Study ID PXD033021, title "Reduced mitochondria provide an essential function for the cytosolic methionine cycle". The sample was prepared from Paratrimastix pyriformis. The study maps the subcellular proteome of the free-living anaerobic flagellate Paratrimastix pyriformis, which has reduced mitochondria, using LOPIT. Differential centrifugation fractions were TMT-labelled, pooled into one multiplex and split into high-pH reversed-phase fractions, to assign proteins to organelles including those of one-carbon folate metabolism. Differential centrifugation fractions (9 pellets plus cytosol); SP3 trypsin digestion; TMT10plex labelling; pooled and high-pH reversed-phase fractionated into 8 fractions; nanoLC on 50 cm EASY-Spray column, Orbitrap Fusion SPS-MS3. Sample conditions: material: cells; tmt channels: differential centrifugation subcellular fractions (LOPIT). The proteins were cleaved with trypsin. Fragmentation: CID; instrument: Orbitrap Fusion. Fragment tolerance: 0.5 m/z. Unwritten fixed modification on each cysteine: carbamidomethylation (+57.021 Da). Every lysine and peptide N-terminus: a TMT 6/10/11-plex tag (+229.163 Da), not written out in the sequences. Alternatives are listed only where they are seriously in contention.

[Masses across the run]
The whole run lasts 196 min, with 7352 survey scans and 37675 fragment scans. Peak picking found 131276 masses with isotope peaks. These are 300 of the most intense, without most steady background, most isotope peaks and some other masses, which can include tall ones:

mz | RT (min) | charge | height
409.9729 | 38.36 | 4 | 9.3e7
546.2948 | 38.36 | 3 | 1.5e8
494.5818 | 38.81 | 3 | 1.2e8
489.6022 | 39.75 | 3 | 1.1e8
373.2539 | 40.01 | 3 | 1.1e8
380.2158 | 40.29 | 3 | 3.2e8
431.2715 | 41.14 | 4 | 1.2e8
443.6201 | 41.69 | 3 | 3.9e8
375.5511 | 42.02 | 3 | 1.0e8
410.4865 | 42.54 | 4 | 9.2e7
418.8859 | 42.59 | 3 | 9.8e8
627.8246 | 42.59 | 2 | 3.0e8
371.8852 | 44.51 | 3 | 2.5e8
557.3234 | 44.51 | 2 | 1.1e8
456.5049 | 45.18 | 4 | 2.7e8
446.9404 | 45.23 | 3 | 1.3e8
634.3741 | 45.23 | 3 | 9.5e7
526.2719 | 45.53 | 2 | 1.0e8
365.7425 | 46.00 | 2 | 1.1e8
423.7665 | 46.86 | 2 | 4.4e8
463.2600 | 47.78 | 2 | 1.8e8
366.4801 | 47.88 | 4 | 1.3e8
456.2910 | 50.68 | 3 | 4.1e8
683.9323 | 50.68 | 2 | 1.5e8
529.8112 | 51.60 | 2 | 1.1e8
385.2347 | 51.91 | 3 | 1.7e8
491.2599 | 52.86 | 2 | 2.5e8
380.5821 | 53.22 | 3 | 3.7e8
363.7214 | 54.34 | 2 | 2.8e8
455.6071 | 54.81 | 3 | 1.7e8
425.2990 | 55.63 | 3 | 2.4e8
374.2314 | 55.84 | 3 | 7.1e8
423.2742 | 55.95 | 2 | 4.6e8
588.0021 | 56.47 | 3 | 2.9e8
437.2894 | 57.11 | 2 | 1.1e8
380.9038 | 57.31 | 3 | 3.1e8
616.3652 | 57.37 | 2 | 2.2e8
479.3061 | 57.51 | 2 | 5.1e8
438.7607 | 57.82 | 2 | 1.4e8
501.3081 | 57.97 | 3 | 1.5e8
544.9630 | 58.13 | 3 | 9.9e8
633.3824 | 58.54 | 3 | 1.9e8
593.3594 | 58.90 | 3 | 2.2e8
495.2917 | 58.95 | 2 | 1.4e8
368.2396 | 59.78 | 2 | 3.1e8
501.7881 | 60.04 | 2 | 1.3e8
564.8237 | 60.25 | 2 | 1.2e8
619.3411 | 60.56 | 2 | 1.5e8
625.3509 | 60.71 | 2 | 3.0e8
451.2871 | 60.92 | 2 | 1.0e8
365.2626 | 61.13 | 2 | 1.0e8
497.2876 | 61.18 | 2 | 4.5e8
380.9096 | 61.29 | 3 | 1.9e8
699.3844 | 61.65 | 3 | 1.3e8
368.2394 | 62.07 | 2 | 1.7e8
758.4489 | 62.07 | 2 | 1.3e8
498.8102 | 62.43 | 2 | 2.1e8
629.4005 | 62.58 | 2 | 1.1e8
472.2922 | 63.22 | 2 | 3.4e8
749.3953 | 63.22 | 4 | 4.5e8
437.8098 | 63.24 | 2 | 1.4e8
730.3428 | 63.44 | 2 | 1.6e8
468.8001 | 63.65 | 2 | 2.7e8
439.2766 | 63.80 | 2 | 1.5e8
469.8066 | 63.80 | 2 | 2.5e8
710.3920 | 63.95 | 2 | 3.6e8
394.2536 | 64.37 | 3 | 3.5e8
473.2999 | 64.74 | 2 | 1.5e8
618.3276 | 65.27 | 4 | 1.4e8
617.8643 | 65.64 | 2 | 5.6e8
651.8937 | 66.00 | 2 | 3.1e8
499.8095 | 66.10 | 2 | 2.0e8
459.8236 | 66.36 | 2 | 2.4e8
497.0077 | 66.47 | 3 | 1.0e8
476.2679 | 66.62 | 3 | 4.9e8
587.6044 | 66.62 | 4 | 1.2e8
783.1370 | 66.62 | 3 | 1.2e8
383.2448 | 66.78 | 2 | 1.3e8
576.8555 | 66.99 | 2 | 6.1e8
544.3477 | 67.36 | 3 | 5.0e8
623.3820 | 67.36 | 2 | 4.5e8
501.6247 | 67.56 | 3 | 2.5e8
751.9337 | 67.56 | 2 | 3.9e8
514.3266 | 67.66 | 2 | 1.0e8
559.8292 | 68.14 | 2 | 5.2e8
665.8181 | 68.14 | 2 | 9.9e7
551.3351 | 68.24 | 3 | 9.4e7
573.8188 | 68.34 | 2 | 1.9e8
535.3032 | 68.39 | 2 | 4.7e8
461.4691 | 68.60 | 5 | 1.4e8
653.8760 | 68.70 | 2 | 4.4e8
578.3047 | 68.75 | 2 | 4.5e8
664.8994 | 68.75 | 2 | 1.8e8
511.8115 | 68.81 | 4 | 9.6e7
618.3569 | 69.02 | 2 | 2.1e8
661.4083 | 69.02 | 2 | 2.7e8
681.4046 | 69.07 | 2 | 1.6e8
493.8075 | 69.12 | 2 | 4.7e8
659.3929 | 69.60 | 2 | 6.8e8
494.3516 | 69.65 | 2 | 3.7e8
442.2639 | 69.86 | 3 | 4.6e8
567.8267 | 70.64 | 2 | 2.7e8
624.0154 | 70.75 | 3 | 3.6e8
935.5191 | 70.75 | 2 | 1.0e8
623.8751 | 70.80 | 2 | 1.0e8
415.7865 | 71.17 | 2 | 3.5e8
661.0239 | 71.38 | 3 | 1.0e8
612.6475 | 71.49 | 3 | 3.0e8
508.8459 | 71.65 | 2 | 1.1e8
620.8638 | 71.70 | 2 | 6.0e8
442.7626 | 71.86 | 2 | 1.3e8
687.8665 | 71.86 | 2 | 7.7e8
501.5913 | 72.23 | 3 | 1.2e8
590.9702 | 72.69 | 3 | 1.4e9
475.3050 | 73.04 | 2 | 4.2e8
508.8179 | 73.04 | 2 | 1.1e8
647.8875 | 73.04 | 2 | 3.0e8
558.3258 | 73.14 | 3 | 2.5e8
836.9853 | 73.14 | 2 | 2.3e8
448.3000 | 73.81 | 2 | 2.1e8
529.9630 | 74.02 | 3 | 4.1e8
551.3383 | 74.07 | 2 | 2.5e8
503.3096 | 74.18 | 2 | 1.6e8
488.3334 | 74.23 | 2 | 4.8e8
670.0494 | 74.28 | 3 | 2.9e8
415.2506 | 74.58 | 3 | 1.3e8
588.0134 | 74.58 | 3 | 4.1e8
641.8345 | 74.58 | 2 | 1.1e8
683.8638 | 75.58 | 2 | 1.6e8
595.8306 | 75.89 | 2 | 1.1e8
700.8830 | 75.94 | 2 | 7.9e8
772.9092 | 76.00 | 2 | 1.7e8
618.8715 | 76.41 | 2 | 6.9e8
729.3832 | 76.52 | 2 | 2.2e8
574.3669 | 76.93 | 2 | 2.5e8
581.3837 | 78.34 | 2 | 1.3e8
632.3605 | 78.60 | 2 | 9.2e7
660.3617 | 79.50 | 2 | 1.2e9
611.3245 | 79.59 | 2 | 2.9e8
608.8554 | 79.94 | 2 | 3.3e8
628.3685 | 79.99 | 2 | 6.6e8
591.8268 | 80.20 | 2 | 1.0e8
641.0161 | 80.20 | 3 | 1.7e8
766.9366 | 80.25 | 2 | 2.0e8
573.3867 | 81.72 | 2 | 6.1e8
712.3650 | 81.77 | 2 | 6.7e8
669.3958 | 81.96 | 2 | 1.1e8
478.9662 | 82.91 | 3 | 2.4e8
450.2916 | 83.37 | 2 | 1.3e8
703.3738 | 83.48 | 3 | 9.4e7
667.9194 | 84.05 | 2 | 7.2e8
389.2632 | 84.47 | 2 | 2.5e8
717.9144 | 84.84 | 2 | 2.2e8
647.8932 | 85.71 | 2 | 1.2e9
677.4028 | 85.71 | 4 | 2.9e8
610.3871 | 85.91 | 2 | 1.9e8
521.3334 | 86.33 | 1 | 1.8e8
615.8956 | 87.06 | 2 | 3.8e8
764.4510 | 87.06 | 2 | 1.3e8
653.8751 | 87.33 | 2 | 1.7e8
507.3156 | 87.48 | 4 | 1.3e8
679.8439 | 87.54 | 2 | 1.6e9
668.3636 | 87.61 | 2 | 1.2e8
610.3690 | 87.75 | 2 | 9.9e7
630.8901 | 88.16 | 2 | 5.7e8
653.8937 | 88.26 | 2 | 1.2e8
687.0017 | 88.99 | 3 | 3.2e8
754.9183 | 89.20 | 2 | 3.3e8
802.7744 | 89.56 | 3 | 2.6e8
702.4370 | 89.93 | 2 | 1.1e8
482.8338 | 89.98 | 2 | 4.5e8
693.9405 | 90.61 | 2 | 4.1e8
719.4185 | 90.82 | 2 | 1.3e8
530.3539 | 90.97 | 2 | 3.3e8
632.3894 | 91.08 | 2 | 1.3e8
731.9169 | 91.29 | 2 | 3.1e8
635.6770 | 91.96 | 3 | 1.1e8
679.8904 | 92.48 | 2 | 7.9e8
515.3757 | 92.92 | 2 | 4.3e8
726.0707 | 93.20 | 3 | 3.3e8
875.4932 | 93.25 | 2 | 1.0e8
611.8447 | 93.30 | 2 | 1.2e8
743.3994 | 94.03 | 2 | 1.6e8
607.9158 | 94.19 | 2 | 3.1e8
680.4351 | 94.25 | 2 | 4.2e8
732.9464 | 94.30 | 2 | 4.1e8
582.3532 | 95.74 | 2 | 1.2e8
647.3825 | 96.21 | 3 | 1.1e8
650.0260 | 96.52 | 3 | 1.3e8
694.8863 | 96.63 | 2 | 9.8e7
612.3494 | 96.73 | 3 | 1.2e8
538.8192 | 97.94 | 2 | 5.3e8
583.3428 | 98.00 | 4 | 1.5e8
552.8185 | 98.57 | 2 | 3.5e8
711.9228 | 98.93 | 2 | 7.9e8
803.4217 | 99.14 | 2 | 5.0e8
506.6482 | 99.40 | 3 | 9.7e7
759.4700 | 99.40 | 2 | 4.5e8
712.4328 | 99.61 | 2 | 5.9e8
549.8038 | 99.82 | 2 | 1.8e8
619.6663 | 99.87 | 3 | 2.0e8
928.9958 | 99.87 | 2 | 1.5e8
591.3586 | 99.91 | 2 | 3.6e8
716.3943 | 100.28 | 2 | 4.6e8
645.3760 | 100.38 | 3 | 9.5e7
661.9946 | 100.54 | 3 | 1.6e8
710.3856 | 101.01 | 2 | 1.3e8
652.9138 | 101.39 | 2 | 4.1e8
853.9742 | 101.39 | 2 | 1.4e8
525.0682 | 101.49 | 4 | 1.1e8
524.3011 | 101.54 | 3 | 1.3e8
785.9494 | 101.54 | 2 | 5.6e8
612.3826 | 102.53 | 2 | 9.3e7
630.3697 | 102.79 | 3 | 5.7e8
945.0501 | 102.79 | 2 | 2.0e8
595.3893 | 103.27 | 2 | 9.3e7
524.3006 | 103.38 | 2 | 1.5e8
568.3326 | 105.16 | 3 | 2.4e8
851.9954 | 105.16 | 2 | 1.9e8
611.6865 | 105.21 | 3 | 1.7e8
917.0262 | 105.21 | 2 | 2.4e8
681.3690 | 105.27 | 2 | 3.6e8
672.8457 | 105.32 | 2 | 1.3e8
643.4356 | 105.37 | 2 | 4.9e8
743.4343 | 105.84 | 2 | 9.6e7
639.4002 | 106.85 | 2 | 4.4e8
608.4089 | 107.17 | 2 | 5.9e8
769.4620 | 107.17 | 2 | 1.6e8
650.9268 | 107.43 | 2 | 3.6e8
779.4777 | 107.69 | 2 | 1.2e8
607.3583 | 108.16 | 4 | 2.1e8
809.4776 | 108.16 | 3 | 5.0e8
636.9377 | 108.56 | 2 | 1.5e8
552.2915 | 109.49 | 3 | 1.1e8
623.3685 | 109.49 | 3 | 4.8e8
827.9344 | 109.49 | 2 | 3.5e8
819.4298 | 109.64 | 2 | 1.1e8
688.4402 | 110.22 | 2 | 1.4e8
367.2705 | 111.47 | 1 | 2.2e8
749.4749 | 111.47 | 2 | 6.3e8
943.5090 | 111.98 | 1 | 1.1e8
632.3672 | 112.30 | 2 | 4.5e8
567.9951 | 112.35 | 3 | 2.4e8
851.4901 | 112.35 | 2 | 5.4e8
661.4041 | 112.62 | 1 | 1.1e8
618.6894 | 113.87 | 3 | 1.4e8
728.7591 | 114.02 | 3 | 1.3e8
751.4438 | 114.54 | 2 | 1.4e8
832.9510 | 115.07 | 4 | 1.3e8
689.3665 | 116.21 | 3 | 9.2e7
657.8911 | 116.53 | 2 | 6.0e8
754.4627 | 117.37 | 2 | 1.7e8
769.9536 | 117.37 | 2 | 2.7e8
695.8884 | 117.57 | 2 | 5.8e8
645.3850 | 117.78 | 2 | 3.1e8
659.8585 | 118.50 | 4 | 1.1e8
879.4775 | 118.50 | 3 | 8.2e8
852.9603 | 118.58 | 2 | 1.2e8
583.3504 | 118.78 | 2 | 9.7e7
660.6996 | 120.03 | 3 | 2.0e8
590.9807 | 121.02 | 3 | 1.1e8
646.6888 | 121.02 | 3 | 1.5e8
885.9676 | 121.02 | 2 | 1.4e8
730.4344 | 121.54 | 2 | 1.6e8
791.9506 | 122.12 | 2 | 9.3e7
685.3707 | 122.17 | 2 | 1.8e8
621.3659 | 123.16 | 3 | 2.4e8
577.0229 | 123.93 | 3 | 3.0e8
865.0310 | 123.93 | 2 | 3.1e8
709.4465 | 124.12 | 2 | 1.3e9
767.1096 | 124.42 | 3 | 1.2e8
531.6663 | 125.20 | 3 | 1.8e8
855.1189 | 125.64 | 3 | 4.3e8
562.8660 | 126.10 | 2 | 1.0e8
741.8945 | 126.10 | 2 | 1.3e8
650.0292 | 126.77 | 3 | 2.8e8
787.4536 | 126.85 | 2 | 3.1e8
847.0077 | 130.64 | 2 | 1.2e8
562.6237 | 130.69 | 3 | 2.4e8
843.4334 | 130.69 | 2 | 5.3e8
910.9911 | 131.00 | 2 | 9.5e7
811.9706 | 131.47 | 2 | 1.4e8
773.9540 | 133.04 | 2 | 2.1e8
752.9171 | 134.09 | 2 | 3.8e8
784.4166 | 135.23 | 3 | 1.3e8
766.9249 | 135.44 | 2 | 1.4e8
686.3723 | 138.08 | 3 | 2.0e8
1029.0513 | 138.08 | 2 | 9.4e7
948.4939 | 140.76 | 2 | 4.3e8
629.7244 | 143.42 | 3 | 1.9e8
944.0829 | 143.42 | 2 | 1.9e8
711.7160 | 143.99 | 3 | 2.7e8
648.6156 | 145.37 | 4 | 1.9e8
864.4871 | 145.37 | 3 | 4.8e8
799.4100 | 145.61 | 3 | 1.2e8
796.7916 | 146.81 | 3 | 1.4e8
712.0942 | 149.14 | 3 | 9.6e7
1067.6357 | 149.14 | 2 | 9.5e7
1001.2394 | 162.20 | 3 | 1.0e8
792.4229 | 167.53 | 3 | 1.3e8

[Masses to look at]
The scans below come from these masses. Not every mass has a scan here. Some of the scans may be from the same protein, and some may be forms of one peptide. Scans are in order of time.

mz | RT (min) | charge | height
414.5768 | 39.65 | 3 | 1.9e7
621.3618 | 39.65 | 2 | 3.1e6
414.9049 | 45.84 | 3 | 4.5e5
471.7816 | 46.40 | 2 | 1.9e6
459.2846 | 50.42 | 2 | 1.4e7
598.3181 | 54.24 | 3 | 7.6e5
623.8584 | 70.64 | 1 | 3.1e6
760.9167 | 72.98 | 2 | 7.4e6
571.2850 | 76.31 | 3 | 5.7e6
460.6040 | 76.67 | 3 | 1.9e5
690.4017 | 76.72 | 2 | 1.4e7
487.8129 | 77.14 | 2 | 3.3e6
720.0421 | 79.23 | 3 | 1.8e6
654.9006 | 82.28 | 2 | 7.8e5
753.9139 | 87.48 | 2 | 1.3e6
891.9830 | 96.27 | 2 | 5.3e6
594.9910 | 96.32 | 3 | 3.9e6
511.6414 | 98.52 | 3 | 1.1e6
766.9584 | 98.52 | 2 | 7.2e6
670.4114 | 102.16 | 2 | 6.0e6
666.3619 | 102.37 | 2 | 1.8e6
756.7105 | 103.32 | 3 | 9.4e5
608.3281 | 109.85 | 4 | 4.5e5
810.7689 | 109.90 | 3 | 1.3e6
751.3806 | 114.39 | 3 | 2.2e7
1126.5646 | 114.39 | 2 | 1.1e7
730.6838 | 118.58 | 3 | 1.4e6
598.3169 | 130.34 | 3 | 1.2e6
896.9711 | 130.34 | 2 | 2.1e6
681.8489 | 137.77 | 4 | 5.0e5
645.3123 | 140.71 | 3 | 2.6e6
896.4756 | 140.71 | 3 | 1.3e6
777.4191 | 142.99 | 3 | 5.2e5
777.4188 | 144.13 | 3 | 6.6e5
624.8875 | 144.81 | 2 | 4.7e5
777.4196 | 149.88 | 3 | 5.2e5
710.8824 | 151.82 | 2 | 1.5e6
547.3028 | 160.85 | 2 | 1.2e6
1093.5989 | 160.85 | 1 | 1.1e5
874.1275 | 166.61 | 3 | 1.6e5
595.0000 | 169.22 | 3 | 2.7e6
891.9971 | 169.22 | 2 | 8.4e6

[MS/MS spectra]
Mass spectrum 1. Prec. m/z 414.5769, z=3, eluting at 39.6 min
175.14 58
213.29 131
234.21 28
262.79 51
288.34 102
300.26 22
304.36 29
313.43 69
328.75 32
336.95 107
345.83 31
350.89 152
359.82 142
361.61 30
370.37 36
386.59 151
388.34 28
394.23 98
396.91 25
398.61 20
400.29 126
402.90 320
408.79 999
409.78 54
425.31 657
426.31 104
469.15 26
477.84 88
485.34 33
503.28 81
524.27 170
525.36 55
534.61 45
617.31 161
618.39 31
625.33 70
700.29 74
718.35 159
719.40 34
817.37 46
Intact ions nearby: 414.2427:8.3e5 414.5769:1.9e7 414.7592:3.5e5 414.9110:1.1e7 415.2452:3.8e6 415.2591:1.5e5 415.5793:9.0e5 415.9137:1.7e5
Assignments:
175.14	y1 +R
288.34	y2 +I
425.31	y3 +H
213.29	y3++
524.27	y4 +V
262.79	y4++
625.33	y5 +T
370.37	y6++ +N
503.28	b3 +ATT
617.31	b4 +N
718.35	b5 +T
359.82	b5++
817.37	b6 +V
477.84	b7++ +H
485.34	b3-H2O
300.26	b4-H2O++
350.89	b5-H2O++
400.29	b6-H2O++
408.79	prec-H2O+++
426.31	y3 iso1
618.39	b4 iso1
719.40	b5 iso1
Top hit: ATTNTVHIR - firm, 99%
Source protein: Pyruvate kinase (PAPYR_3216, A0ABQ8UQ29)

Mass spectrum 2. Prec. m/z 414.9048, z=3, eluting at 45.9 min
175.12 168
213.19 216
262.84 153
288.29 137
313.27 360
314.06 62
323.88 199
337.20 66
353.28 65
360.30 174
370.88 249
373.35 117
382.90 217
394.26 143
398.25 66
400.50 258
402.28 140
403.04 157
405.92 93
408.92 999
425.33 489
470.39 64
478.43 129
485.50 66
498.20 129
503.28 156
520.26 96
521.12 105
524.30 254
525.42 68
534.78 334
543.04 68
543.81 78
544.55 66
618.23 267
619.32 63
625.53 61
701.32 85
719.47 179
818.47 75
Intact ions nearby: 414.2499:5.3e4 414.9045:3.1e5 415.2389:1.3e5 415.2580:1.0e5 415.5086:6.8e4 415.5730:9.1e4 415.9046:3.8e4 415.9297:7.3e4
Relative to scan 1, the neutral mass is about 0.98 Da heavier. Shared peaks include that scan's b5++, y1, y2, y3, y3++, y4, y4++ and y5.
Assignments:
175.12	y1 +R
288.29	y2 +I
425.33	y3 +H
213.19	y3++
524.30	y4 +V
262.84	y4++
625.53	y5 +T
313.27	y5++
370.88	y6++ +N(+0.98)
402.28	b2 +AT
503.28	b3 +T
618.23	b4 +N(+0.98)
719.47	b5 +T
360.30	b5++
818.47	b6 +V
478.43	b7++ +H
534.78	b8++ +I
408.92	prec-H2O+++
525.42	y4 iso1
619.32	b4 iso1
Top hit: ATTN(+0.98)TVHIR - firm, 99%
Source protein: Pyruvate kinase (PAPYR_3216, A0ABQ8UQ29)

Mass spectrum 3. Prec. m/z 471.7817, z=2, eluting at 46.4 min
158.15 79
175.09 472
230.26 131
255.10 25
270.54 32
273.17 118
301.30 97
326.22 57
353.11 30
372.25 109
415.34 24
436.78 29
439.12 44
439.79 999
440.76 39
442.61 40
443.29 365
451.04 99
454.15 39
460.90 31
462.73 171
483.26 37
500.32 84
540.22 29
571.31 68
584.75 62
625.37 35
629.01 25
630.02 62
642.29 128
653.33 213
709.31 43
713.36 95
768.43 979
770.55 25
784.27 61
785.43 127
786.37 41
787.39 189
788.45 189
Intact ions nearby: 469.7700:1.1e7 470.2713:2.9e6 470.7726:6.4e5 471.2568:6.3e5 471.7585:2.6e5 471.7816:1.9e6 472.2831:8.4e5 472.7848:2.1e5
Assignments:
175.09	y1 +R
500.32	y4 +PLD
571.31	y5 +A
642.29	y6 +A
301.30	b1 +A
372.25	b2 +A
443.29	b3 +A
540.22	b4 +P
653.33	b5 +L
768.43	b6 +D
158.15	y1-NH3
483.26	y4-NH3
273.17	a1
415.34	a3
462.73	prec-H2O++
Top hit: AAAPLDR - firm, 99%
Source protein: ATP-dependent RNA helicase (PAPYR_5797, A0ABQ8UGN2)

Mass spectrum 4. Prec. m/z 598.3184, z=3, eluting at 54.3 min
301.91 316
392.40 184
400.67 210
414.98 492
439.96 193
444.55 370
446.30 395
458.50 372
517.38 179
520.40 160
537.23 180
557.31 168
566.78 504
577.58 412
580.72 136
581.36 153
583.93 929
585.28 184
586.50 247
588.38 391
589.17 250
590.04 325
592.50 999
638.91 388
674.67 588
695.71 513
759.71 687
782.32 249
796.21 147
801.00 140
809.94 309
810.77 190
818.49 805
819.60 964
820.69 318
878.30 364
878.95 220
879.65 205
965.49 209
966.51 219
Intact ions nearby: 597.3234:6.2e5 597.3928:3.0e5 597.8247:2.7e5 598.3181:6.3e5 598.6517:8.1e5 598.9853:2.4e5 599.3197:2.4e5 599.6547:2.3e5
Assignments:
517.38	y4
439.96	y7++ +PTY
965.49	y8 +S
674.67	y11++ +RPE
446.30	b2 +TD
301.91	b3++ +R
414.98	b5++ +PE
458.50	b6++ +S
557.31	b8++ +PT
638.91	b9++ +Y
695.71	b10++ +L
759.71	b11++ +Q
809.94	b12++ +T
585.28	b3-NH3
801.00	b12-H2O++
592.50	prec-H2O+++
Top hit: TDRPESPTYLQTR - firm, 99%
Source protein: WD40 repeat-like protein (PAPYR_9760, A0ABQ8UB82)

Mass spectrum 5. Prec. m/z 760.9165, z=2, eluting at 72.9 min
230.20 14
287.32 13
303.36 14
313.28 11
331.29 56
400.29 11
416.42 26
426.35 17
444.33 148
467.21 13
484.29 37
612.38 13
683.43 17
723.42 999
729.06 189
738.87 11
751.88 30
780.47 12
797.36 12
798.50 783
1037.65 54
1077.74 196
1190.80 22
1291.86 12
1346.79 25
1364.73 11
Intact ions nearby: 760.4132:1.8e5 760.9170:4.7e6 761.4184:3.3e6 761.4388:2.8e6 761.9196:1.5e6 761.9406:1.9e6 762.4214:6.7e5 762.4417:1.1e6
Assignments:
484.29	y4
723.42	y7 +PAA
1077.74	y11
1190.80	y12 +I
331.29	b1 +T
444.33	b2 +I
612.38	b4 +PA
683.43	b5 +A
798.50	b6 +D
1037.65	b9 +PAA
1346.79	b12 +PPD
426.35	b2-H2O
780.47	b6-H2O
416.42	a2
751.88	prec-H2O++
Top hit: TIPAADPAAPPDR - firm, 99%
Source protein: FERM domain-containing protein (PAPYR_3103, A0ABQ8UT07)

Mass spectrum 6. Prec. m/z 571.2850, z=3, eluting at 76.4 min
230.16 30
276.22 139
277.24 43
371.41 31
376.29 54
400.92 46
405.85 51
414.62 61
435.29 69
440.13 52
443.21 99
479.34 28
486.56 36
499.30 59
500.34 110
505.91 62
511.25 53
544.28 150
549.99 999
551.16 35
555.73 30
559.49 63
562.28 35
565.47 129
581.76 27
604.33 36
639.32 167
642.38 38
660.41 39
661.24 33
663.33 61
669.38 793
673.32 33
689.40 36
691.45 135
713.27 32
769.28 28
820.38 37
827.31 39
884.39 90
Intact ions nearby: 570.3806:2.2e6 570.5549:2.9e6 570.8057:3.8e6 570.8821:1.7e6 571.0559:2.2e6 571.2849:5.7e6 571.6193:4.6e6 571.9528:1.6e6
Assignments:
435.29	y3 +LM(+15.99)R
549.99	y4 +D
713.27	y5 +Y
827.31	y6 +N
884.39	y7 +G
511.25	y8++ +H
604.33	b3 +LNF
691.45	b4 +S
500.34	b7++ +HGN
581.76	b8++ +Y
639.32	b9++ +D
673.32	b4-H2O
565.47	prec-H2O+++
551.16	y4 iso1
Top hit: LNFSHGNYDLM(+15.99)R - firm, 99%
Source protein: Pyruvate kinase (PAPYR_3216, A0ABQ8UQ29)

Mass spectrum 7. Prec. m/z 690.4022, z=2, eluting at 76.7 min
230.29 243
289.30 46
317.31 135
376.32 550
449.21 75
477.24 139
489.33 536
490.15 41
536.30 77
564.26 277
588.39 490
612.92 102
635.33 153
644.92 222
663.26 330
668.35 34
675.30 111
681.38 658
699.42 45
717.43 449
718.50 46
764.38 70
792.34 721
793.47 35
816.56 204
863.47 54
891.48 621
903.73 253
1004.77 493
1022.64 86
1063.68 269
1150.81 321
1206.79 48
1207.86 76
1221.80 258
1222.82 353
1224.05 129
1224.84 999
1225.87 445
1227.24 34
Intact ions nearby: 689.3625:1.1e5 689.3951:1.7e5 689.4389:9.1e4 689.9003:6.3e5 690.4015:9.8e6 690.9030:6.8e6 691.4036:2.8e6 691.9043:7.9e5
Assignments:
376.32	y1 +K
489.33	y2 +L
588.39	y3 +V
717.43	y4 +E
816.56	y5 +V
903.73	y6 +S
1063.68	y7 +C
317.31	b1 +S
477.24	b2 +C
564.26	b3 +S
663.26	b4 +V
792.34	b5 +E
891.48	b6 +V
699.42	y4-H2O
289.30	a1
449.21	a2
536.30	a3
635.33	a4
764.38	a5
863.47	a6
681.38	prec-H2O++
490.15	y2 iso1
718.50	y4 iso1
793.47	b5 iso1
Top hit: SCSVEVLK - firm, 99%
Source protein: Pyruvate kinase (PAPYR_3216, A0ABQ8UQ29)

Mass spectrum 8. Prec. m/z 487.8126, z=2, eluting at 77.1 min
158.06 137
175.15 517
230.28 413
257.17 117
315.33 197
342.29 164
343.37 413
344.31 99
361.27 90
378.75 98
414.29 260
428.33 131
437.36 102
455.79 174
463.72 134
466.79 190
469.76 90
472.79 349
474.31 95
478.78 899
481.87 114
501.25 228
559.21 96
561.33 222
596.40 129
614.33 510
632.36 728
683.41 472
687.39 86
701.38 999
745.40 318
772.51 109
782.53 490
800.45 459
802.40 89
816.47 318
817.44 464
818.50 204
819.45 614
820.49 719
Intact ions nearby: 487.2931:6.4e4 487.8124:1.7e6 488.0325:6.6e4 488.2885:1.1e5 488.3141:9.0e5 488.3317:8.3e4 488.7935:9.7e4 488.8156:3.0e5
Assignments:
175.15	y1 +R
361.27	y3 +SV
474.31	y4 +L
561.33	y5 +S
632.36	y6 +A
343.37	b1 +L
414.29	b2 +A
501.25	b3 +S
614.33	b4 +L
701.38	b5 +S
800.45	b6 +V
158.06	y1-NH3
257.17	y2-NH3
596.40	b4-H2O
683.41	b5-H2O
782.53	b6-H2O
315.33	a1
772.51	a6
478.78	prec-H2O++
Top hit: LASLSVR - firm, 99%
Source protein: ATP-dependent RNA helicase (PAPYR_5797, A0ABQ8UGN2)

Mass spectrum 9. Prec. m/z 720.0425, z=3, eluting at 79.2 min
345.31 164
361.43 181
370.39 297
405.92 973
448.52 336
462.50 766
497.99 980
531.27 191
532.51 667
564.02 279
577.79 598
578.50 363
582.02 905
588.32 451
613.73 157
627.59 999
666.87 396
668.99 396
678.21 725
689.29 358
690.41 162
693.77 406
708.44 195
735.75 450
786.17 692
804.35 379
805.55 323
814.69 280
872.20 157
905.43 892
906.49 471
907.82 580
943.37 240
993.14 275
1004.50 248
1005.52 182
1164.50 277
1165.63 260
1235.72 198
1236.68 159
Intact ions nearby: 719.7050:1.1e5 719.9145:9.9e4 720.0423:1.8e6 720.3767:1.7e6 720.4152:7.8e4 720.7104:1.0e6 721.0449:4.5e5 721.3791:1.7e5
Assignments:
345.31	y3 +AVR
531.27	y5 +N(+0.98)A
588.32	y6 +G
689.29	y7 +T
804.35	y8 +D
905.43	y9 +T
1004.50	y10 +V
1164.50	y11 +C
370.39	b5++
405.92	b6++ +A
462.50	b7++ +I
497.99	b8++ +A
577.79	b9++ +C
627.59	b10++ +V
678.21	b11++ +T
735.75	b12++ +D
786.17	b13++ +T
814.69	b14++ +G
872.20	b15++ +N(+0.98)
907.82	b16++ +A
943.37	b17++ +A
361.43	b5-H2O++
668.99	b11-H2O++
1235.72	y12 or b10-H2O
690.41	y7 iso1
906.49	y9 iso1
1005.52	y10 iso1
Top hit: LTHSAAIACVTDTGN(+0.98)AAVR - good, 90%
Source protein: Pyruvate kinase (PAPYR_3216, A0ABQ8UQ29)

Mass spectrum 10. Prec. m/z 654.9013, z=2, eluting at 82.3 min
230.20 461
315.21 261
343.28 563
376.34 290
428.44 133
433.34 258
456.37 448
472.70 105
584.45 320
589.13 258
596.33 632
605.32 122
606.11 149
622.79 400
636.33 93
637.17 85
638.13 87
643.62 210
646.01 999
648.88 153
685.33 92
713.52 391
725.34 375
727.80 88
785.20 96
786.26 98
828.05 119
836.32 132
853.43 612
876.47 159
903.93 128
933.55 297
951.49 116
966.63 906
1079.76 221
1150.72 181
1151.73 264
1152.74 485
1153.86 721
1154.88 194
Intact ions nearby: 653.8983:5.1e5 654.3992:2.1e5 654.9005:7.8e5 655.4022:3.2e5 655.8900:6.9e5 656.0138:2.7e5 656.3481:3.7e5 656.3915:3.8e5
Assignments:
376.34	y1 +K
433.34	y2 +G
596.33	y3 +Y
725.34	y4 +E
853.43	y5 +Q
966.63	y6 +I
343.28	b1 +I
456.37	b2 +I
584.45	b3 +Q
713.52	b4 +E
876.47	b5 +Y
933.55	b6 +G
315.21	a1
428.44	a2
646.01	prec-H2O++
Top hit: IIQEYGK - firm, 99%
Source protein: Pyruvate kinase (PAPYR_3216, A0ABQ8UQ29)

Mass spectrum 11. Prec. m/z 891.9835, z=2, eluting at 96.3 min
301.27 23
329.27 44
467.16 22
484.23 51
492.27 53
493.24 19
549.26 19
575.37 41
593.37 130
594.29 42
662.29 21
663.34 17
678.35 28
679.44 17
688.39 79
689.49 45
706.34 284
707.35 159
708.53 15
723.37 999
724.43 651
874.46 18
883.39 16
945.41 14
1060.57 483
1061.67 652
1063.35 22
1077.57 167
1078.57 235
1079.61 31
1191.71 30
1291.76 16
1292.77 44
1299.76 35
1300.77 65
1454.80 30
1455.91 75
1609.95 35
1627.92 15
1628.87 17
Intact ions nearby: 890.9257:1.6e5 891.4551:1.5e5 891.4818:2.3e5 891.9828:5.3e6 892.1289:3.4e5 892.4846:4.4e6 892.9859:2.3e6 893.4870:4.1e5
Compared with scan 5, the neutral mass is about 262.13 Da heavier. The peaks in common include that scan's y4, y7 and y11. Shifted by that mass: scan 5's b1 to 593.37 (b3 here), b4 to 874.46 (b6 here), b6 to 1060.57 (b8 here), b9 to 1299.76 (b11 here).
Assignments:
484.23	y4
723.37	y7 +PAA
1077.57	y11
1454.80	y14 +YTI
329.27	b1 +V
492.27	b2 +Y
593.37	b3 +T
874.46	b6 +IPA
1060.57	b8 +AD
1299.76	b11 +PAA
467.16	y4-NH3
575.37	b3-H2O
688.39	b4-H2O
301.27	a1
678.35	a4
706.34	y7-NH3 or b4
493.24	b2 iso1
594.29	b3 iso1
689.49	b4-H2O iso1
Top hit: VYTIPAADPAAPPDR - firm, 99%
Source protein: FERM domain-containing protein (PAPYR_3103, A0ABQ8UT07)

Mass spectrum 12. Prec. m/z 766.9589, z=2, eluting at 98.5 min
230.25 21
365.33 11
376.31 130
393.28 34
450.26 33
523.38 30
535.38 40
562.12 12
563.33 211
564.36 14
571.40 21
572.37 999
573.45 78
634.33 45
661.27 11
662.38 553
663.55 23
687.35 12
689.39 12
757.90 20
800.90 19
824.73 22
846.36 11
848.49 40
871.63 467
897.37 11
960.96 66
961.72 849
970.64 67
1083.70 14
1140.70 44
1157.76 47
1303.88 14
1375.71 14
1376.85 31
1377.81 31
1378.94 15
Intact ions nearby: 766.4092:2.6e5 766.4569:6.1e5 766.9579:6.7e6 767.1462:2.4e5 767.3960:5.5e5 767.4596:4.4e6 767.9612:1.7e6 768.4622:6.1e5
Assignments:
376.31	y1 +K
572.37	y3 +PV
871.63	y6 +PSD
970.64	y7 +V
1140.70	y9 +GL
393.28	b1 +Y
450.26	b2 +G
563.33	b3 +L
662.38	b4 +V
961.72	b7 +PSD
1157.76	b9 +PV
535.38	a3
634.33	a4
564.36	b3 iso1
573.45	y3 iso1
663.55	b4 iso1
Top hit: YGLVPSDPVK - firm, 99%
Source protein: peptidylprolyl isomerase (PAPYR_7939, A0ABQ8UD62)

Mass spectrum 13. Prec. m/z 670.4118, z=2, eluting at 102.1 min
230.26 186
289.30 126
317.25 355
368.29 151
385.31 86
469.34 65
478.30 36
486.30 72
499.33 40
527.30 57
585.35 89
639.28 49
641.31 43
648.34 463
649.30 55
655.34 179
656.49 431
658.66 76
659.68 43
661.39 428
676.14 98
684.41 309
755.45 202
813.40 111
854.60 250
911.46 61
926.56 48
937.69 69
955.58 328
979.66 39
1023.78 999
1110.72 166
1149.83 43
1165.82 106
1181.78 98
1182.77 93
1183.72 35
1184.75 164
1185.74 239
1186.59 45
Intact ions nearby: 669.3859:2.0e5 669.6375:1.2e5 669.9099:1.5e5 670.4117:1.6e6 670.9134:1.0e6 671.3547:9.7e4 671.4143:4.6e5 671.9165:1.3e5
Assignments:
385.31	y3 +PLR
486.30	y4 +T
585.35	y5 +V
684.41	y6 +V
813.40	y7 +E
926.56	y8 +I
1023.78	y9 +P
317.25	b1 +S
527.30	b3 +PI
656.49	b4 +E
755.45	b5 +V
854.60	b6 +V
955.58	b7 +T
1165.82	b9 +PL
368.29	y3-NH3
469.34	y4-NH3
639.28	b4-NH3
937.69	b7-H2O
289.30	a1
499.33	a3
661.39	prec-H2O++
Top hit: SPIEVVTPLR - firm, 99%
Source protein: Large subunit ribosomal protein L21e (PAPYR_6954, A0ABQ8ULE5)

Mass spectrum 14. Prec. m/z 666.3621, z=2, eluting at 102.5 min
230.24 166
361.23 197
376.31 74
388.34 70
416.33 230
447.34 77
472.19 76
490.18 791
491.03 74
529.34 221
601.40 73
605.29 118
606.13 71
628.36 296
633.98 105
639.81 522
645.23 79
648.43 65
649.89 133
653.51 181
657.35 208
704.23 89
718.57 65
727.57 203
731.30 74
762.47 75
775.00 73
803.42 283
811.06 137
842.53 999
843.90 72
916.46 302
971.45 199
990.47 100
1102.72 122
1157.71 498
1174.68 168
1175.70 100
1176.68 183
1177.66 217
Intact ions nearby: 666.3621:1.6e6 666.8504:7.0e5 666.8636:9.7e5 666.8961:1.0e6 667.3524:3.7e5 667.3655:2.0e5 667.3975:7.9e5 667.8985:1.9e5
Assignments:
361.23	y3 +ADR
490.18	y4 +E
605.29	y5 +D
704.23	y6 +V
803.42	y7 +V
916.46	y8 +I
416.33	b1 +W
529.34	b2 +I
628.36	b3 +V
727.57	b4 +V
842.53	b5 +D
971.45	b6 +E
1157.71	b8 +AD
472.19	y4-H2O
388.34	a1
657.35	prec-H2O++
491.03	y4 iso1
Top hit: WIVVDEADR - firm, 99%
Source protein: ATP-dependent RNA helicase (PAPYR_5797, A0ABQ8UGN2)

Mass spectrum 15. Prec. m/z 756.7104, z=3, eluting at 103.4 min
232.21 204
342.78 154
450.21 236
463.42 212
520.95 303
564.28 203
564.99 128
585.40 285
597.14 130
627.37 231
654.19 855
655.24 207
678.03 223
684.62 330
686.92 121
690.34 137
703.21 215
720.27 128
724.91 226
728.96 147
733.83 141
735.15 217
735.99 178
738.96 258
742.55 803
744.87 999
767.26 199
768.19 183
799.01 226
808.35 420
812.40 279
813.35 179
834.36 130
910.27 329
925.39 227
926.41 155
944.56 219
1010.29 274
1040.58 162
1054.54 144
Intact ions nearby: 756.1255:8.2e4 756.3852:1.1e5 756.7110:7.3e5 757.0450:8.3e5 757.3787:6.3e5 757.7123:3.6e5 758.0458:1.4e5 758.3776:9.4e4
Assignments:
232.21	y2 +GR
450.21	y4 +SM
597.14	y5 +M(+15.99)
654.19	y6 +G
767.26	y7 +I
1054.54	y10 +GTE
728.96	y14++
585.40	b4
684.62	b5 +V
812.40	b6 +Q
925.39	b7 +L
1040.58	b8 +D
520.95	b8++
686.92	b12++
808.35	b14++ +EI
910.27	b16++ +GM(+15.99)
627.37	b11-H2O++
678.03	b12-H2O++
742.55	b13-H2O++
799.01	b14-H2O++
944.56	b17-H2O++
655.24	y6 iso1
813.35	b6 iso1
926.41	b7 iso1
Top hit: GLGQVQLDSSGTEIGM(+15.99)SMGR - fair, 80%; else GLGQVQLDSSGTEIGMSM(+15.99)GR - speculative, 20%
The peaks do not settle the modification site.
Source protein: Pyruvate kinase (PAPYR_3216, A0ABQ8UQ29)

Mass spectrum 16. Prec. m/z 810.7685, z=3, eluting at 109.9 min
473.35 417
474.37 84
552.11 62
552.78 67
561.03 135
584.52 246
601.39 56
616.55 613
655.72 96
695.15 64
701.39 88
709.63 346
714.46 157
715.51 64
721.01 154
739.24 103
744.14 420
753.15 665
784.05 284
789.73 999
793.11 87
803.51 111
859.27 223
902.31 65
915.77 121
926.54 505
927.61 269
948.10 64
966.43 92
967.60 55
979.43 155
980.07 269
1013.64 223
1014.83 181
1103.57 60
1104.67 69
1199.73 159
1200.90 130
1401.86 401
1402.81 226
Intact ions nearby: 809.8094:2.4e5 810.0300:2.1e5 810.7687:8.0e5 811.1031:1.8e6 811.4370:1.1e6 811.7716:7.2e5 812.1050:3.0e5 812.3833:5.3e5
Assignments:
473.35	y2 +PK
601.39	y3 +Q
714.46	y4 +L
926.54	y6 +PD
1013.64	y7 +S
1199.73	y8 +W
803.51	b5
966.43	b6 +Y
1103.57	b7 +H
552.78	b7++
616.55	b8++ +Q
709.63	b9++ +W
753.15	b10++ +S
859.27	b12++ +PD
915.77	b13++ +L
979.43	b14++ +Q
744.14	b10-H2O++
474.37	y2 iso1
715.51	y4 iso1
927.61	y6 iso1
967.60	b6 iso1
1014.83	y7 iso1
1200.90	y8 iso1
Top hit: M(+15.99)LLAEYHQWSPDLQPK - firm, 99%
Source protein: FERM domain-containing protein (PAPYR_3103, A0ABQ8UT07)

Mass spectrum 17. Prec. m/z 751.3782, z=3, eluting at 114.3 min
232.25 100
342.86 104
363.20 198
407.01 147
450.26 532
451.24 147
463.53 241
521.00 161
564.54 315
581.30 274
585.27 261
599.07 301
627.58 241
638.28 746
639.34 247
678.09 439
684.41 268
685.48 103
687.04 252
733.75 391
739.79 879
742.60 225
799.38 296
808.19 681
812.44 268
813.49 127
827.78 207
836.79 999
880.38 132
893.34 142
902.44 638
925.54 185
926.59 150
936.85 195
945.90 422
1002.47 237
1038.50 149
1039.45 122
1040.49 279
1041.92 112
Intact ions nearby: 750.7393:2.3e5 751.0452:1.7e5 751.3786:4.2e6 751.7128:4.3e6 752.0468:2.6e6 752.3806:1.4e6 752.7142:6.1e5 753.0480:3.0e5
Assignments:
232.25	y2 +GR
363.20	y3 +M
450.26	y4 +S
581.30	y5 +M
638.28	y6 +G
880.38	y8 +EI
1038.50	y10 +GT
585.27	b4
684.41	b5 +V
342.86	b5++
812.44	b6 +Q
925.54	b7 +L
1040.49	b8 +D
564.54	b9++ +S
687.04	b12++ +SGT
808.19	b14++ +EI
836.79	b15++ +G
902.44	b16++ +M
945.90	b17++ +S
599.07	b10-H2O++
627.58	b11-H2O++
678.09	b12-H2O++
742.60	b13-H2O++
451.24	y4 iso1
639.34	y6 iso1
685.48	b5 iso1
813.49	b6 iso1
1039.45	y10 iso1
Top hit: GLGQVQLDSSGTEIGMSMGR - firm, 99%
Source protein: Pyruvate kinase (PAPYR_3216, A0ABQ8UQ29)

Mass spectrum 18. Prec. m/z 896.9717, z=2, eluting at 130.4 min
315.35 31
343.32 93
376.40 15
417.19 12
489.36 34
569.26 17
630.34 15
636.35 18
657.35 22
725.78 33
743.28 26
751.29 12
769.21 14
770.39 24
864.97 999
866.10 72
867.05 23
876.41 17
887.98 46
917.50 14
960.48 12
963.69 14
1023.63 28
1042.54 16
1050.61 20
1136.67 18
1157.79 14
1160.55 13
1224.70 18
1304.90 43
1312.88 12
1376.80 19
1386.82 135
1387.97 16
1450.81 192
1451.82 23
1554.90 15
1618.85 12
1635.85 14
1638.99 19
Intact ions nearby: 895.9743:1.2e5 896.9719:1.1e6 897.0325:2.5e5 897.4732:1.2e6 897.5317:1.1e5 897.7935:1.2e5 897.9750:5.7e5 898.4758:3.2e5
Assignments:
1450.81	y12
725.78	y12++
343.32	b1 +I
1376.80	b10
315.35	a1
887.98	prec-H2O++
1451.82	y12 iso1
Top hit: IPEAEM(+15.99)AFIELER - good, 90%
Source protein: Pyruvate kinase (PAPYR_3216, A0ABQ8UQ29)

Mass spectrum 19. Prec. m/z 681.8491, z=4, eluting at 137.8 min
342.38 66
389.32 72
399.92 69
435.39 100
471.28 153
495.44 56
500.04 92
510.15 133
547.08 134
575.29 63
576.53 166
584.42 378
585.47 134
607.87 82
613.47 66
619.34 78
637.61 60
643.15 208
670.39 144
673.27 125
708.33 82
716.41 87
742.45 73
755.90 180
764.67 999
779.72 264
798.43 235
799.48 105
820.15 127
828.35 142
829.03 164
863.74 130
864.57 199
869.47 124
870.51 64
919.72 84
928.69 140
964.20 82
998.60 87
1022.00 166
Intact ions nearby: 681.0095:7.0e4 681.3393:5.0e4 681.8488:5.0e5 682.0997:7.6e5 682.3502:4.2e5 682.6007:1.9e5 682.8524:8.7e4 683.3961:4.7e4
Assignments:
389.32	y3 +ITR
764.67	y14++
828.35	y15++ +Q
863.74	y16++ +A
928.69	y17++ +E
964.20	y18++ +A
471.28	b2 +QI
584.42	b3 +L
342.38	b4++ +V
798.43	b5 +D
399.92	b5++
869.47	b6 +A
435.39	b6++
998.60	b7 +E
708.33	y6-H2O
585.47	b3 iso1
799.48	b5 iso1
870.51	b6 iso1
Top hit: QILVDAEAQPPSAFSSQLADITR with a calcium ion in place of two protons (+37.947 Da) (unlocalised) - tentative, 40%
Source protein: Pyruvate kinase (PAPYR_3216, A0ABQ8UQ29), if the peptide is right

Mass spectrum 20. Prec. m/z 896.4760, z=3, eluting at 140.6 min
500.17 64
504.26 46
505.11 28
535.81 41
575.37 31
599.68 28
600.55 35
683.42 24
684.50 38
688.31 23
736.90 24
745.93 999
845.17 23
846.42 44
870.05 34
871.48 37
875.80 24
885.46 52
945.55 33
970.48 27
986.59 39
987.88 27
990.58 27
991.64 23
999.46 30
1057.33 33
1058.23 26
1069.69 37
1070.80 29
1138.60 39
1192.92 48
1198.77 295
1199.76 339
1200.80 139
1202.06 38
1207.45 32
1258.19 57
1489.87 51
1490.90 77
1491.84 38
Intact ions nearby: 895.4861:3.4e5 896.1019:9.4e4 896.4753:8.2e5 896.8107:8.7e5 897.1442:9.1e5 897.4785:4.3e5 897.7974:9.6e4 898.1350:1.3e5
Assignments:
504.26	y4
575.37	y5 +A
990.58	y9
1489.87	y14
845.17	y16++ +AQ
684.50	b4
999.46	b7 +DAE
1198.77	b9 +AQ
1057.33	b18++
885.46	y8-H2O
Top hit: Q(+0.98)ILVDAEAQPPSAFSSQLADITR - tentative, 60%; else QILVDAEAQPPSAFSSQ(+0.98)LADITR - speculative, 5%
The peaks do not settle the modification site.
Source protein: Pyruvate kinase (PAPYR_3216, A0ABQ8UQ29), if the peptide is right

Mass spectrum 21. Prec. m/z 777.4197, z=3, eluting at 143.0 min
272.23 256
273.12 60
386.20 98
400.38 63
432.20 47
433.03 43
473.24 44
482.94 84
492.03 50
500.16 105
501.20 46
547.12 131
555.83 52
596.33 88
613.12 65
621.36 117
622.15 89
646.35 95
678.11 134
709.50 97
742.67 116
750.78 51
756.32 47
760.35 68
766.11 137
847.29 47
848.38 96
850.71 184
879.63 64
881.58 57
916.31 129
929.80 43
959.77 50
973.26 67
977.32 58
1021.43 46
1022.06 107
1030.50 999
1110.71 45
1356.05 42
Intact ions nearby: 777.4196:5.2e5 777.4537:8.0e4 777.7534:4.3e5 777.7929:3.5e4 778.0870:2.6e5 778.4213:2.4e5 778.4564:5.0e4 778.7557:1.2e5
Assignments:
272.23	y2 +PR
386.20	y3 +N
500.16	y4 +N
760.35	y6 +M(+15.99)I
847.29	y7 +S
400.38	b2 +GI
596.33	b4 +PV
709.50	b5 +I
881.58	b7 +TA
1110.71	b9 +TQ
555.83	b9++
621.36	b10++ +M
678.11	b11++ +L
742.67	b12++ +E
916.31	b15++ +SM(+15.99)I
973.26	b16++ +N
1030.50	b17++ +N
547.12	b9-H2O++
850.71	b14-H2O++
501.20	y4 iso1
Top hit: GIPVITATQMLESM(+15.99)INNPR - firm, 99%
Source protein: Pyruvate kinase (PAPYR_3216, A0ABQ8UQ29)

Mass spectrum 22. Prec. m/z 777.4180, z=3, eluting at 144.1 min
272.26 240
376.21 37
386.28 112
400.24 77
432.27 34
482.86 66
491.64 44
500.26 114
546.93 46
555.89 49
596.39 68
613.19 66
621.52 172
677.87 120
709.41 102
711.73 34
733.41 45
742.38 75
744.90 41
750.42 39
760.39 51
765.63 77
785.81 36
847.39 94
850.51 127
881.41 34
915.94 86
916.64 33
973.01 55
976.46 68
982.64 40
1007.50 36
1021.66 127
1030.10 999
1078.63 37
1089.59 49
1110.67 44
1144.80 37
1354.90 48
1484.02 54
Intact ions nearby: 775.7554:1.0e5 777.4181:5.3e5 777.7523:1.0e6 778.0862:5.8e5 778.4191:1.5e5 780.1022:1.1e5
Same precursor as scan 21. The peaks in common include that scan's b15++, b16++, b17++, y2, y3, y4, y6 and y7.
Assignments:
272.26	y2 +PR
386.28	y3 +N
500.26	y4 +N
760.39	y6 +M(+15.99)I
847.39	y7 +S
976.46	y8 +E
1089.59	y9 +L
400.24	b2 +GI
596.39	b4 +PV
709.41	b5 +I
982.64	b8 +TAT
1110.67	b9 +Q
555.89	b9++
621.52	b10++ +M
1354.90	b11 +L
677.87	b11++
915.94	b15++
973.01	b16++ +N
1030.10	b17++ +N
1078.63	b18++ +P
546.93	b9-H2O++
733.41	b12-H2O++
850.51	b14-H2O++
Top hit: GIPVITATQMLESM(+15.99)INNPR - firm, 99%
Source protein: Pyruvate kinase (PAPYR_3216, A0ABQ8UQ29)

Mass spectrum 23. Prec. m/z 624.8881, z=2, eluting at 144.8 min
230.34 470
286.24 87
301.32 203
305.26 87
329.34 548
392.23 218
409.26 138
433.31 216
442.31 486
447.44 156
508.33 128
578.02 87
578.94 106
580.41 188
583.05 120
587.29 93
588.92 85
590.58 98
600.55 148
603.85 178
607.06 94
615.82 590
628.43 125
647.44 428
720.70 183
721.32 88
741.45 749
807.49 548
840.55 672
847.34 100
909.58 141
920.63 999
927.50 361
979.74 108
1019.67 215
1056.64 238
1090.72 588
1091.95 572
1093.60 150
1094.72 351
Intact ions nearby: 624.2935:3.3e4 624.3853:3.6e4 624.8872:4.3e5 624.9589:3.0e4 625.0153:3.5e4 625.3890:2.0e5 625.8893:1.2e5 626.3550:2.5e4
Assignments:
409.26	y3 +SFR
508.33	y4 +V
807.49	y6 +WL
920.63	y7 +L
329.34	b1 +V
442.31	b2 +L
628.43	b3 +W
741.45	b4 +L
840.55	b5 +V
927.50	b6 +S
392.23	y3-NH3
909.58	b6-H2O
1056.64	b7-H2O
301.32	a1
600.55	a3
615.82	prec-H2O++
Top hit: VLWLVSFR - firm, 99%
Source protein: Transmembrane protein (PAPYR_3156, A0ABQ8UPY5)

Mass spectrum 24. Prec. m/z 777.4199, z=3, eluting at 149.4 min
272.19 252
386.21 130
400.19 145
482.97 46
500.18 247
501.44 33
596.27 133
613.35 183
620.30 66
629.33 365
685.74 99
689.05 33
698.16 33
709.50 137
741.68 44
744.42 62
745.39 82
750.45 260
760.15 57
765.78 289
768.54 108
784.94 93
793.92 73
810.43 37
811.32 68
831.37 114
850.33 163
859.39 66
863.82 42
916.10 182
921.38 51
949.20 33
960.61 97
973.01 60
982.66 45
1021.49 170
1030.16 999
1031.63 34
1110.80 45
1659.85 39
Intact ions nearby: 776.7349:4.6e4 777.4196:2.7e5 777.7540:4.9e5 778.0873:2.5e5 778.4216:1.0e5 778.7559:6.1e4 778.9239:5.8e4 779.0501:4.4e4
Same precursor as scan 21, but 6 min later. A modification may sit on another residue here, which would move the fragments between the two sites. The peaks in common include scan 21's b5, b9, b15++, b16++, b17++, y2, y3 and y4.
Assignments:
272.19	y2 +PR
386.21	y3 +N
500.18	y4 +N
613.35	y5 +I
744.42	y6 +M
831.37	y7 +S
960.61	y8 +E
811.32	y14++
400.19	b2 +GI
709.50	b5 +PVI
810.43	b6 +T
982.66	b8 +AT
1110.80	b9 +Q
629.33	b10++ +M(+15.99)
685.74	b11++ +L
750.45	b12++ +E
793.92	b13++ +S
916.10	b15++ +MI
973.01	b16++ +N
1030.16	b17++ +N
620.30	b10-H2O++
784.94	b13-H2O++
850.33	b14-H2O++
596.27	y5-NH3 or b4
1021.49	b17-H2O++ or b17-NH3++
Top hit: GIPVITATQM(+15.99)LESMINNPR - firm, 99%
Source protein: Pyruvate kinase (PAPYR_3216, A0ABQ8UQ29)

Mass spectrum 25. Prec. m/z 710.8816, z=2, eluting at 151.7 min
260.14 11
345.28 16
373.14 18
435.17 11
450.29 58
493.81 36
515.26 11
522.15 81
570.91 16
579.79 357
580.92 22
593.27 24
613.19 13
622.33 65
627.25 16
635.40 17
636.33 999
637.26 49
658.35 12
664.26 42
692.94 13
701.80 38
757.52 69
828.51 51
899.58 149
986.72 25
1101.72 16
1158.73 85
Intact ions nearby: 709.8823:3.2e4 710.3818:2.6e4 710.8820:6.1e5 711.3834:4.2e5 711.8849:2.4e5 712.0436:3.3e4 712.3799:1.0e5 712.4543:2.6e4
Assignments:
435.17	y4
522.15	y5 +S
593.27	y6 +A
664.26	y7 +A
757.52	b5
828.51	b6 +A
899.58	b7 +A
986.72	b8 +S
1101.72	b9 +D
1158.73	b10 +G
701.80	prec-H2O++
Top hit: LSDIVAASDGIM - firm, 99%
Source protein: Pyruvate kinase (PAPYR_3216, A0ABQ8UQ29)

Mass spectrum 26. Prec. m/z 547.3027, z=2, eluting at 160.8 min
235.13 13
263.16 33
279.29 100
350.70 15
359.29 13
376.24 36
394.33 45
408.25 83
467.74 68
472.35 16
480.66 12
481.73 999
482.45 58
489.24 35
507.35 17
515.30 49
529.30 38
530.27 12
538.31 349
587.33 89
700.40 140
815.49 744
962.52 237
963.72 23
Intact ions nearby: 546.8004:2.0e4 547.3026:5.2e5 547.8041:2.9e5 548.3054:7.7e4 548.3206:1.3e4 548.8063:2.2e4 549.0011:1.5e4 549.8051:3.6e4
Assignments:
279.29	y2 +FL
394.33	y3 +D
507.35	y4 +I
359.29	b1 +E
472.35	b2 +L
587.33	b3 +D
700.40	b4 +I
815.49	b5 +D
962.52	b6 +F
376.24	y3-H2O
489.24	y4-H2O
538.31	prec-H2O++
Top hit: ELDIDFL - firm, 99%
Source protein: Pyruvate kinase (PAPYR_3216, A0ABQ8UQ29)

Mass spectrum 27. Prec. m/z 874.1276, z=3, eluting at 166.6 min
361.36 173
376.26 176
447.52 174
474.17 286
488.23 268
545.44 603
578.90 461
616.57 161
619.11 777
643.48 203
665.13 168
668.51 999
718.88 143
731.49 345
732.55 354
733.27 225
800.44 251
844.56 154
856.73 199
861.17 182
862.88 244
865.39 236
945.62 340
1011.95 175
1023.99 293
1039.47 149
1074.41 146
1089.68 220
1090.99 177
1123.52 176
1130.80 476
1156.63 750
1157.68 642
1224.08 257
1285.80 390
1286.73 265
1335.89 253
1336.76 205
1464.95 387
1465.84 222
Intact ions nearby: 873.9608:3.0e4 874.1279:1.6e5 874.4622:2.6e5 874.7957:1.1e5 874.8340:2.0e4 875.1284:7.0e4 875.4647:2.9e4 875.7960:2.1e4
Assignments:
361.36	y2 +WR
474.17	y3 +I
545.44	y4 +A
731.49	y6 +DA
844.56	y7 +I
1156.63	y10 +PSQ
578.90	y10++
1285.80	y11 +E
643.48	y11++
800.44	b6
1089.68	b8 +CE
619.11	b9++ +F
1335.89	b10 +V
668.51	b10++
1464.95	b11 +E
733.27	b11++
945.62	b15++
1074.41	b18++ +DAA
1130.80	b19++ +I
1224.08	b20++ +W
616.57	b4 or y5
1157.68	y10 iso1
1286.73	y11 iso1
1336.76	b10 iso1
1465.84	b11 iso1
Top hit: VSISALCEFVEPSQIDAAIWR - firm, 99%
Source protein: Choline-binding surface protein A (PAPYR_7693, A0ABQ8UF18)

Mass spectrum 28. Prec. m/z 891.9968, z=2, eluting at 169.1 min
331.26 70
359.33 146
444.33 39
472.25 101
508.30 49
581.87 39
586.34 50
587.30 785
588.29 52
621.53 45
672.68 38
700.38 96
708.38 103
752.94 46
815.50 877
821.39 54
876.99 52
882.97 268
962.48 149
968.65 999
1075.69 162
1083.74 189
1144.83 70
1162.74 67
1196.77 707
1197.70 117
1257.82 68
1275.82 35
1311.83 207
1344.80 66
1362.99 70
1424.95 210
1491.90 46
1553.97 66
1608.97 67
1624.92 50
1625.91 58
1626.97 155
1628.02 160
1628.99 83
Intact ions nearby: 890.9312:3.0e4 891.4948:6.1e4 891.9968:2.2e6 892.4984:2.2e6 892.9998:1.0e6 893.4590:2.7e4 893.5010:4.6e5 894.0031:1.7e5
Compared with scan 26, this peptide measures about 689.39 Da heavier. Shared peaks include scan 26's b1, b2, b3, b4, b5 and b6. Moved by the same mass: that scan's y2 to 968.65 (y8 here), y3 to 1083.74 (y9 here), y4 to 1196.77 (y10 here).
Assignments:
508.30	y4
621.53	y5 +L
708.38	y6 +S
968.65	y8 +FL
1083.74	y9 +D
1196.77	y10 +I
1311.83	y11 +D
1424.95	y12 +L
359.33	b1 +E
472.25	b2 +L
587.30	b3 +D
700.38	b4 +I
815.50	b5 +D
962.48	b6 +F
1075.69	b7 +L
1162.74	b8 +S
1275.82	b9 +L
1362.99	b10 +S
1608.97	b12 +FV
1144.83	b8-H2O
1257.82	b9-H2O
1344.80	b10-H2O
1491.90	b11-H2O
331.26	a1
444.33	a2
882.97	prec-H2O++
588.29	b3 iso1
1197.70	y10 iso1
Top hit: ELDIDFLSLSFVR - firm, 99%
Source protein: Pyruvate kinase (PAPYR_3216, A0ABQ8UQ29)

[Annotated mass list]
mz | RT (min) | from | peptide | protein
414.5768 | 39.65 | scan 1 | ATTNTVHIR | Pyruvate kinase (A0ABQ8UQ29)
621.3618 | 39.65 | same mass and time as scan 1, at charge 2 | ATTNTVHIR | Pyruvate kinase (A0ABQ8UQ29)
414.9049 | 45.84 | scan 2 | ATTN(+0.98)TVHIR | Pyruvate kinase (A0ABQ8UQ29)
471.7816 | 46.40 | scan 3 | AAAPLDR | ATP-dependent RNA helicase (A0ABQ8UGN2)
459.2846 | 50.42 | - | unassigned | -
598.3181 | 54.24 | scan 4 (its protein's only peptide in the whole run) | TDRPESPTYLQTR | WD40 repeat-like protein (A0ABQ8UB82) (rests on one peptide)
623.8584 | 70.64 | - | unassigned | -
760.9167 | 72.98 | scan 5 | TIPAADPAAPPDR | FERM domain-containing protein (A0ABQ8UT07)
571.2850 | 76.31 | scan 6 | LNFSHGNYDLM(+15.99)R | Pyruvate kinase (A0ABQ8UQ29)
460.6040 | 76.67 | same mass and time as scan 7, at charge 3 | SCSVEVLK | Pyruvate kinase (A0ABQ8UQ29)
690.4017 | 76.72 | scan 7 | SCSVEVLK | Pyruvate kinase (A0ABQ8UQ29)
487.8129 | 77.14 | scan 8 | LASLSVR | ATP-dependent RNA helicase (A0ABQ8UGN2)
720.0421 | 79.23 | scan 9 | LTHSAAIACVTDTGN(+0.98)AAVR | Pyruvate kinase (A0ABQ8UQ29)
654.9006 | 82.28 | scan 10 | IIQEYGK | Pyruvate kinase (A0ABQ8UQ29)
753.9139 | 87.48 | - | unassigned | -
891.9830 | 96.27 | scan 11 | VYTIPAADPAAPPDR | FERM domain-containing protein (A0ABQ8UT07)
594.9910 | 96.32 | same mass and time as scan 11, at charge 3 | VYTIPAADPAAPPDR | FERM domain-containing protein (A0ABQ8UT07)
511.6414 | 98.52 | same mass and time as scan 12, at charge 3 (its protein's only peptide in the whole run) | YGLVPSDPVK | peptidylprolyl isomerase (A0ABQ8UD62) (rests on one peptide)
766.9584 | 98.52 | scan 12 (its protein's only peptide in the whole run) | YGLVPSDPVK | peptidylprolyl isomerase (A0ABQ8UD62) (rests on one peptide)
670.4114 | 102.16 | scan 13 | SPIEVVTPLR | Large subunit ribosomal protein L21e (A0ABQ8ULE5)
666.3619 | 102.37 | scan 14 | WIVVDEADR | ATP-dependent RNA helicase (A0ABQ8UGN2)
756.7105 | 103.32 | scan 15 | GLGQVQLDSSGTEIGM(+15.99)SMGR (site uncertain) | Pyruvate kinase (A0ABQ8UQ29)
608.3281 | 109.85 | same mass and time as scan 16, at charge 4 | M(+15.99)LLAEYHQWSPDLQPK | FERM domain-containing protein (A0ABQ8UT07)
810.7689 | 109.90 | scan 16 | M(+15.99)LLAEYHQWSPDLQPK | FERM domain-containing protein (A0ABQ8UT07)
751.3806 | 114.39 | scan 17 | GLGQVQLDSSGTEIGMSMGR | Pyruvate kinase (A0ABQ8UQ29)
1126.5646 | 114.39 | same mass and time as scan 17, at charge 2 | GLGQVQLDSSGTEIGMSMGR | Pyruvate kinase (A0ABQ8UQ29)
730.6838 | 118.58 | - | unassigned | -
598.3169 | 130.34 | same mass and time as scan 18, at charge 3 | IPEAEM(+15.99)AFIELER | Pyruvate kinase (A0ABQ8UQ29)
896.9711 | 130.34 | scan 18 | IPEAEM(+15.99)AFIELER | Pyruvate kinase (A0ABQ8UQ29)
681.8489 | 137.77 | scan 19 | QILVDAEAQPPSAFSSQLADITR, carrying a calcium ion in place of two protons (+37.947 Da) at an undetermined site (only a guess) | Pyruvate kinase (A0ABQ8UQ29), if the peptide is right
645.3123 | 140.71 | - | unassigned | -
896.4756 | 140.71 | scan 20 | Q(+0.98)ILVDAEAQPPSAFSSQLADITR (uncertain) | Pyruvate kinase (A0ABQ8UQ29), if the peptide is right
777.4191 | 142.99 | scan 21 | GIPVITATQMLESM(+15.99)INNPR | Pyruvate kinase (A0ABQ8UQ29)
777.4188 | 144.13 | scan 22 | GIPVITATQMLESM(+15.99)INNPR | Pyruvate kinase (A0ABQ8UQ29)
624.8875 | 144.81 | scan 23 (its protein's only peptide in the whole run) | VLWLVSFR | Transmembrane protein (A0ABQ8UPY5) (rests on one peptide)
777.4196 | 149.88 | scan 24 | GIPVITATQM(+15.99)LESMINNPR | Pyruvate kinase (A0ABQ8UQ29)
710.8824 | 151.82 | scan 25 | LSDIVAASDGIM | Pyruvate kinase (A0ABQ8UQ29)
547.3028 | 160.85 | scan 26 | ELDIDFL | Pyruvate kinase (A0ABQ8UQ29)
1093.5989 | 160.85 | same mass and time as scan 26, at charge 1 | ELDIDFL | Pyruvate kinase (A0ABQ8UQ29)
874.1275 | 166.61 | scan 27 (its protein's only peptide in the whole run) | VSISALCEFVEPSQIDAAIWR | Choline-binding surface protein A (A0ABQ8UF18) (rests on one peptide)
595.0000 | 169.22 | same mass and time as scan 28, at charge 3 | ELDIDFLSLSFVR | Pyruvate kinase (A0ABQ8UQ29)
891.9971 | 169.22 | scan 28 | ELDIDFLSLSFVR | Pyruvate kinase (A0ABQ8UQ29)

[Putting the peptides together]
- Scans 1, 2, 6, 7, 9, 10, 15, 17, 18, 21, 22, 24, 25, 26 and 28: 11 peptides of Pyruvate kinase (PAPYR_3216, A0ABQ8UQ29). These scans cover residues 15-22, 34-45, 190-202, 213-219, 236-247, 277-295, 359-378, 386-404, 441-453 and 479-487 of its 642 residues. Scans 19 and 20 may belong here too.
- Scans 3, 8 and 14: 3 peptides of ATP-dependent RNA helicase (PAPYR_5797, A0ABQ8UGN2). These scans cover residues 427-435, 506-512 and 858-864 of its 928 residues.
- Scans 5, 11 and 16: 3 peptides of FERM domain-containing protein (PAPYR_3103, A0ABQ8UT07). These scans cover residues 163-178 and 269-283 of its 352 residues.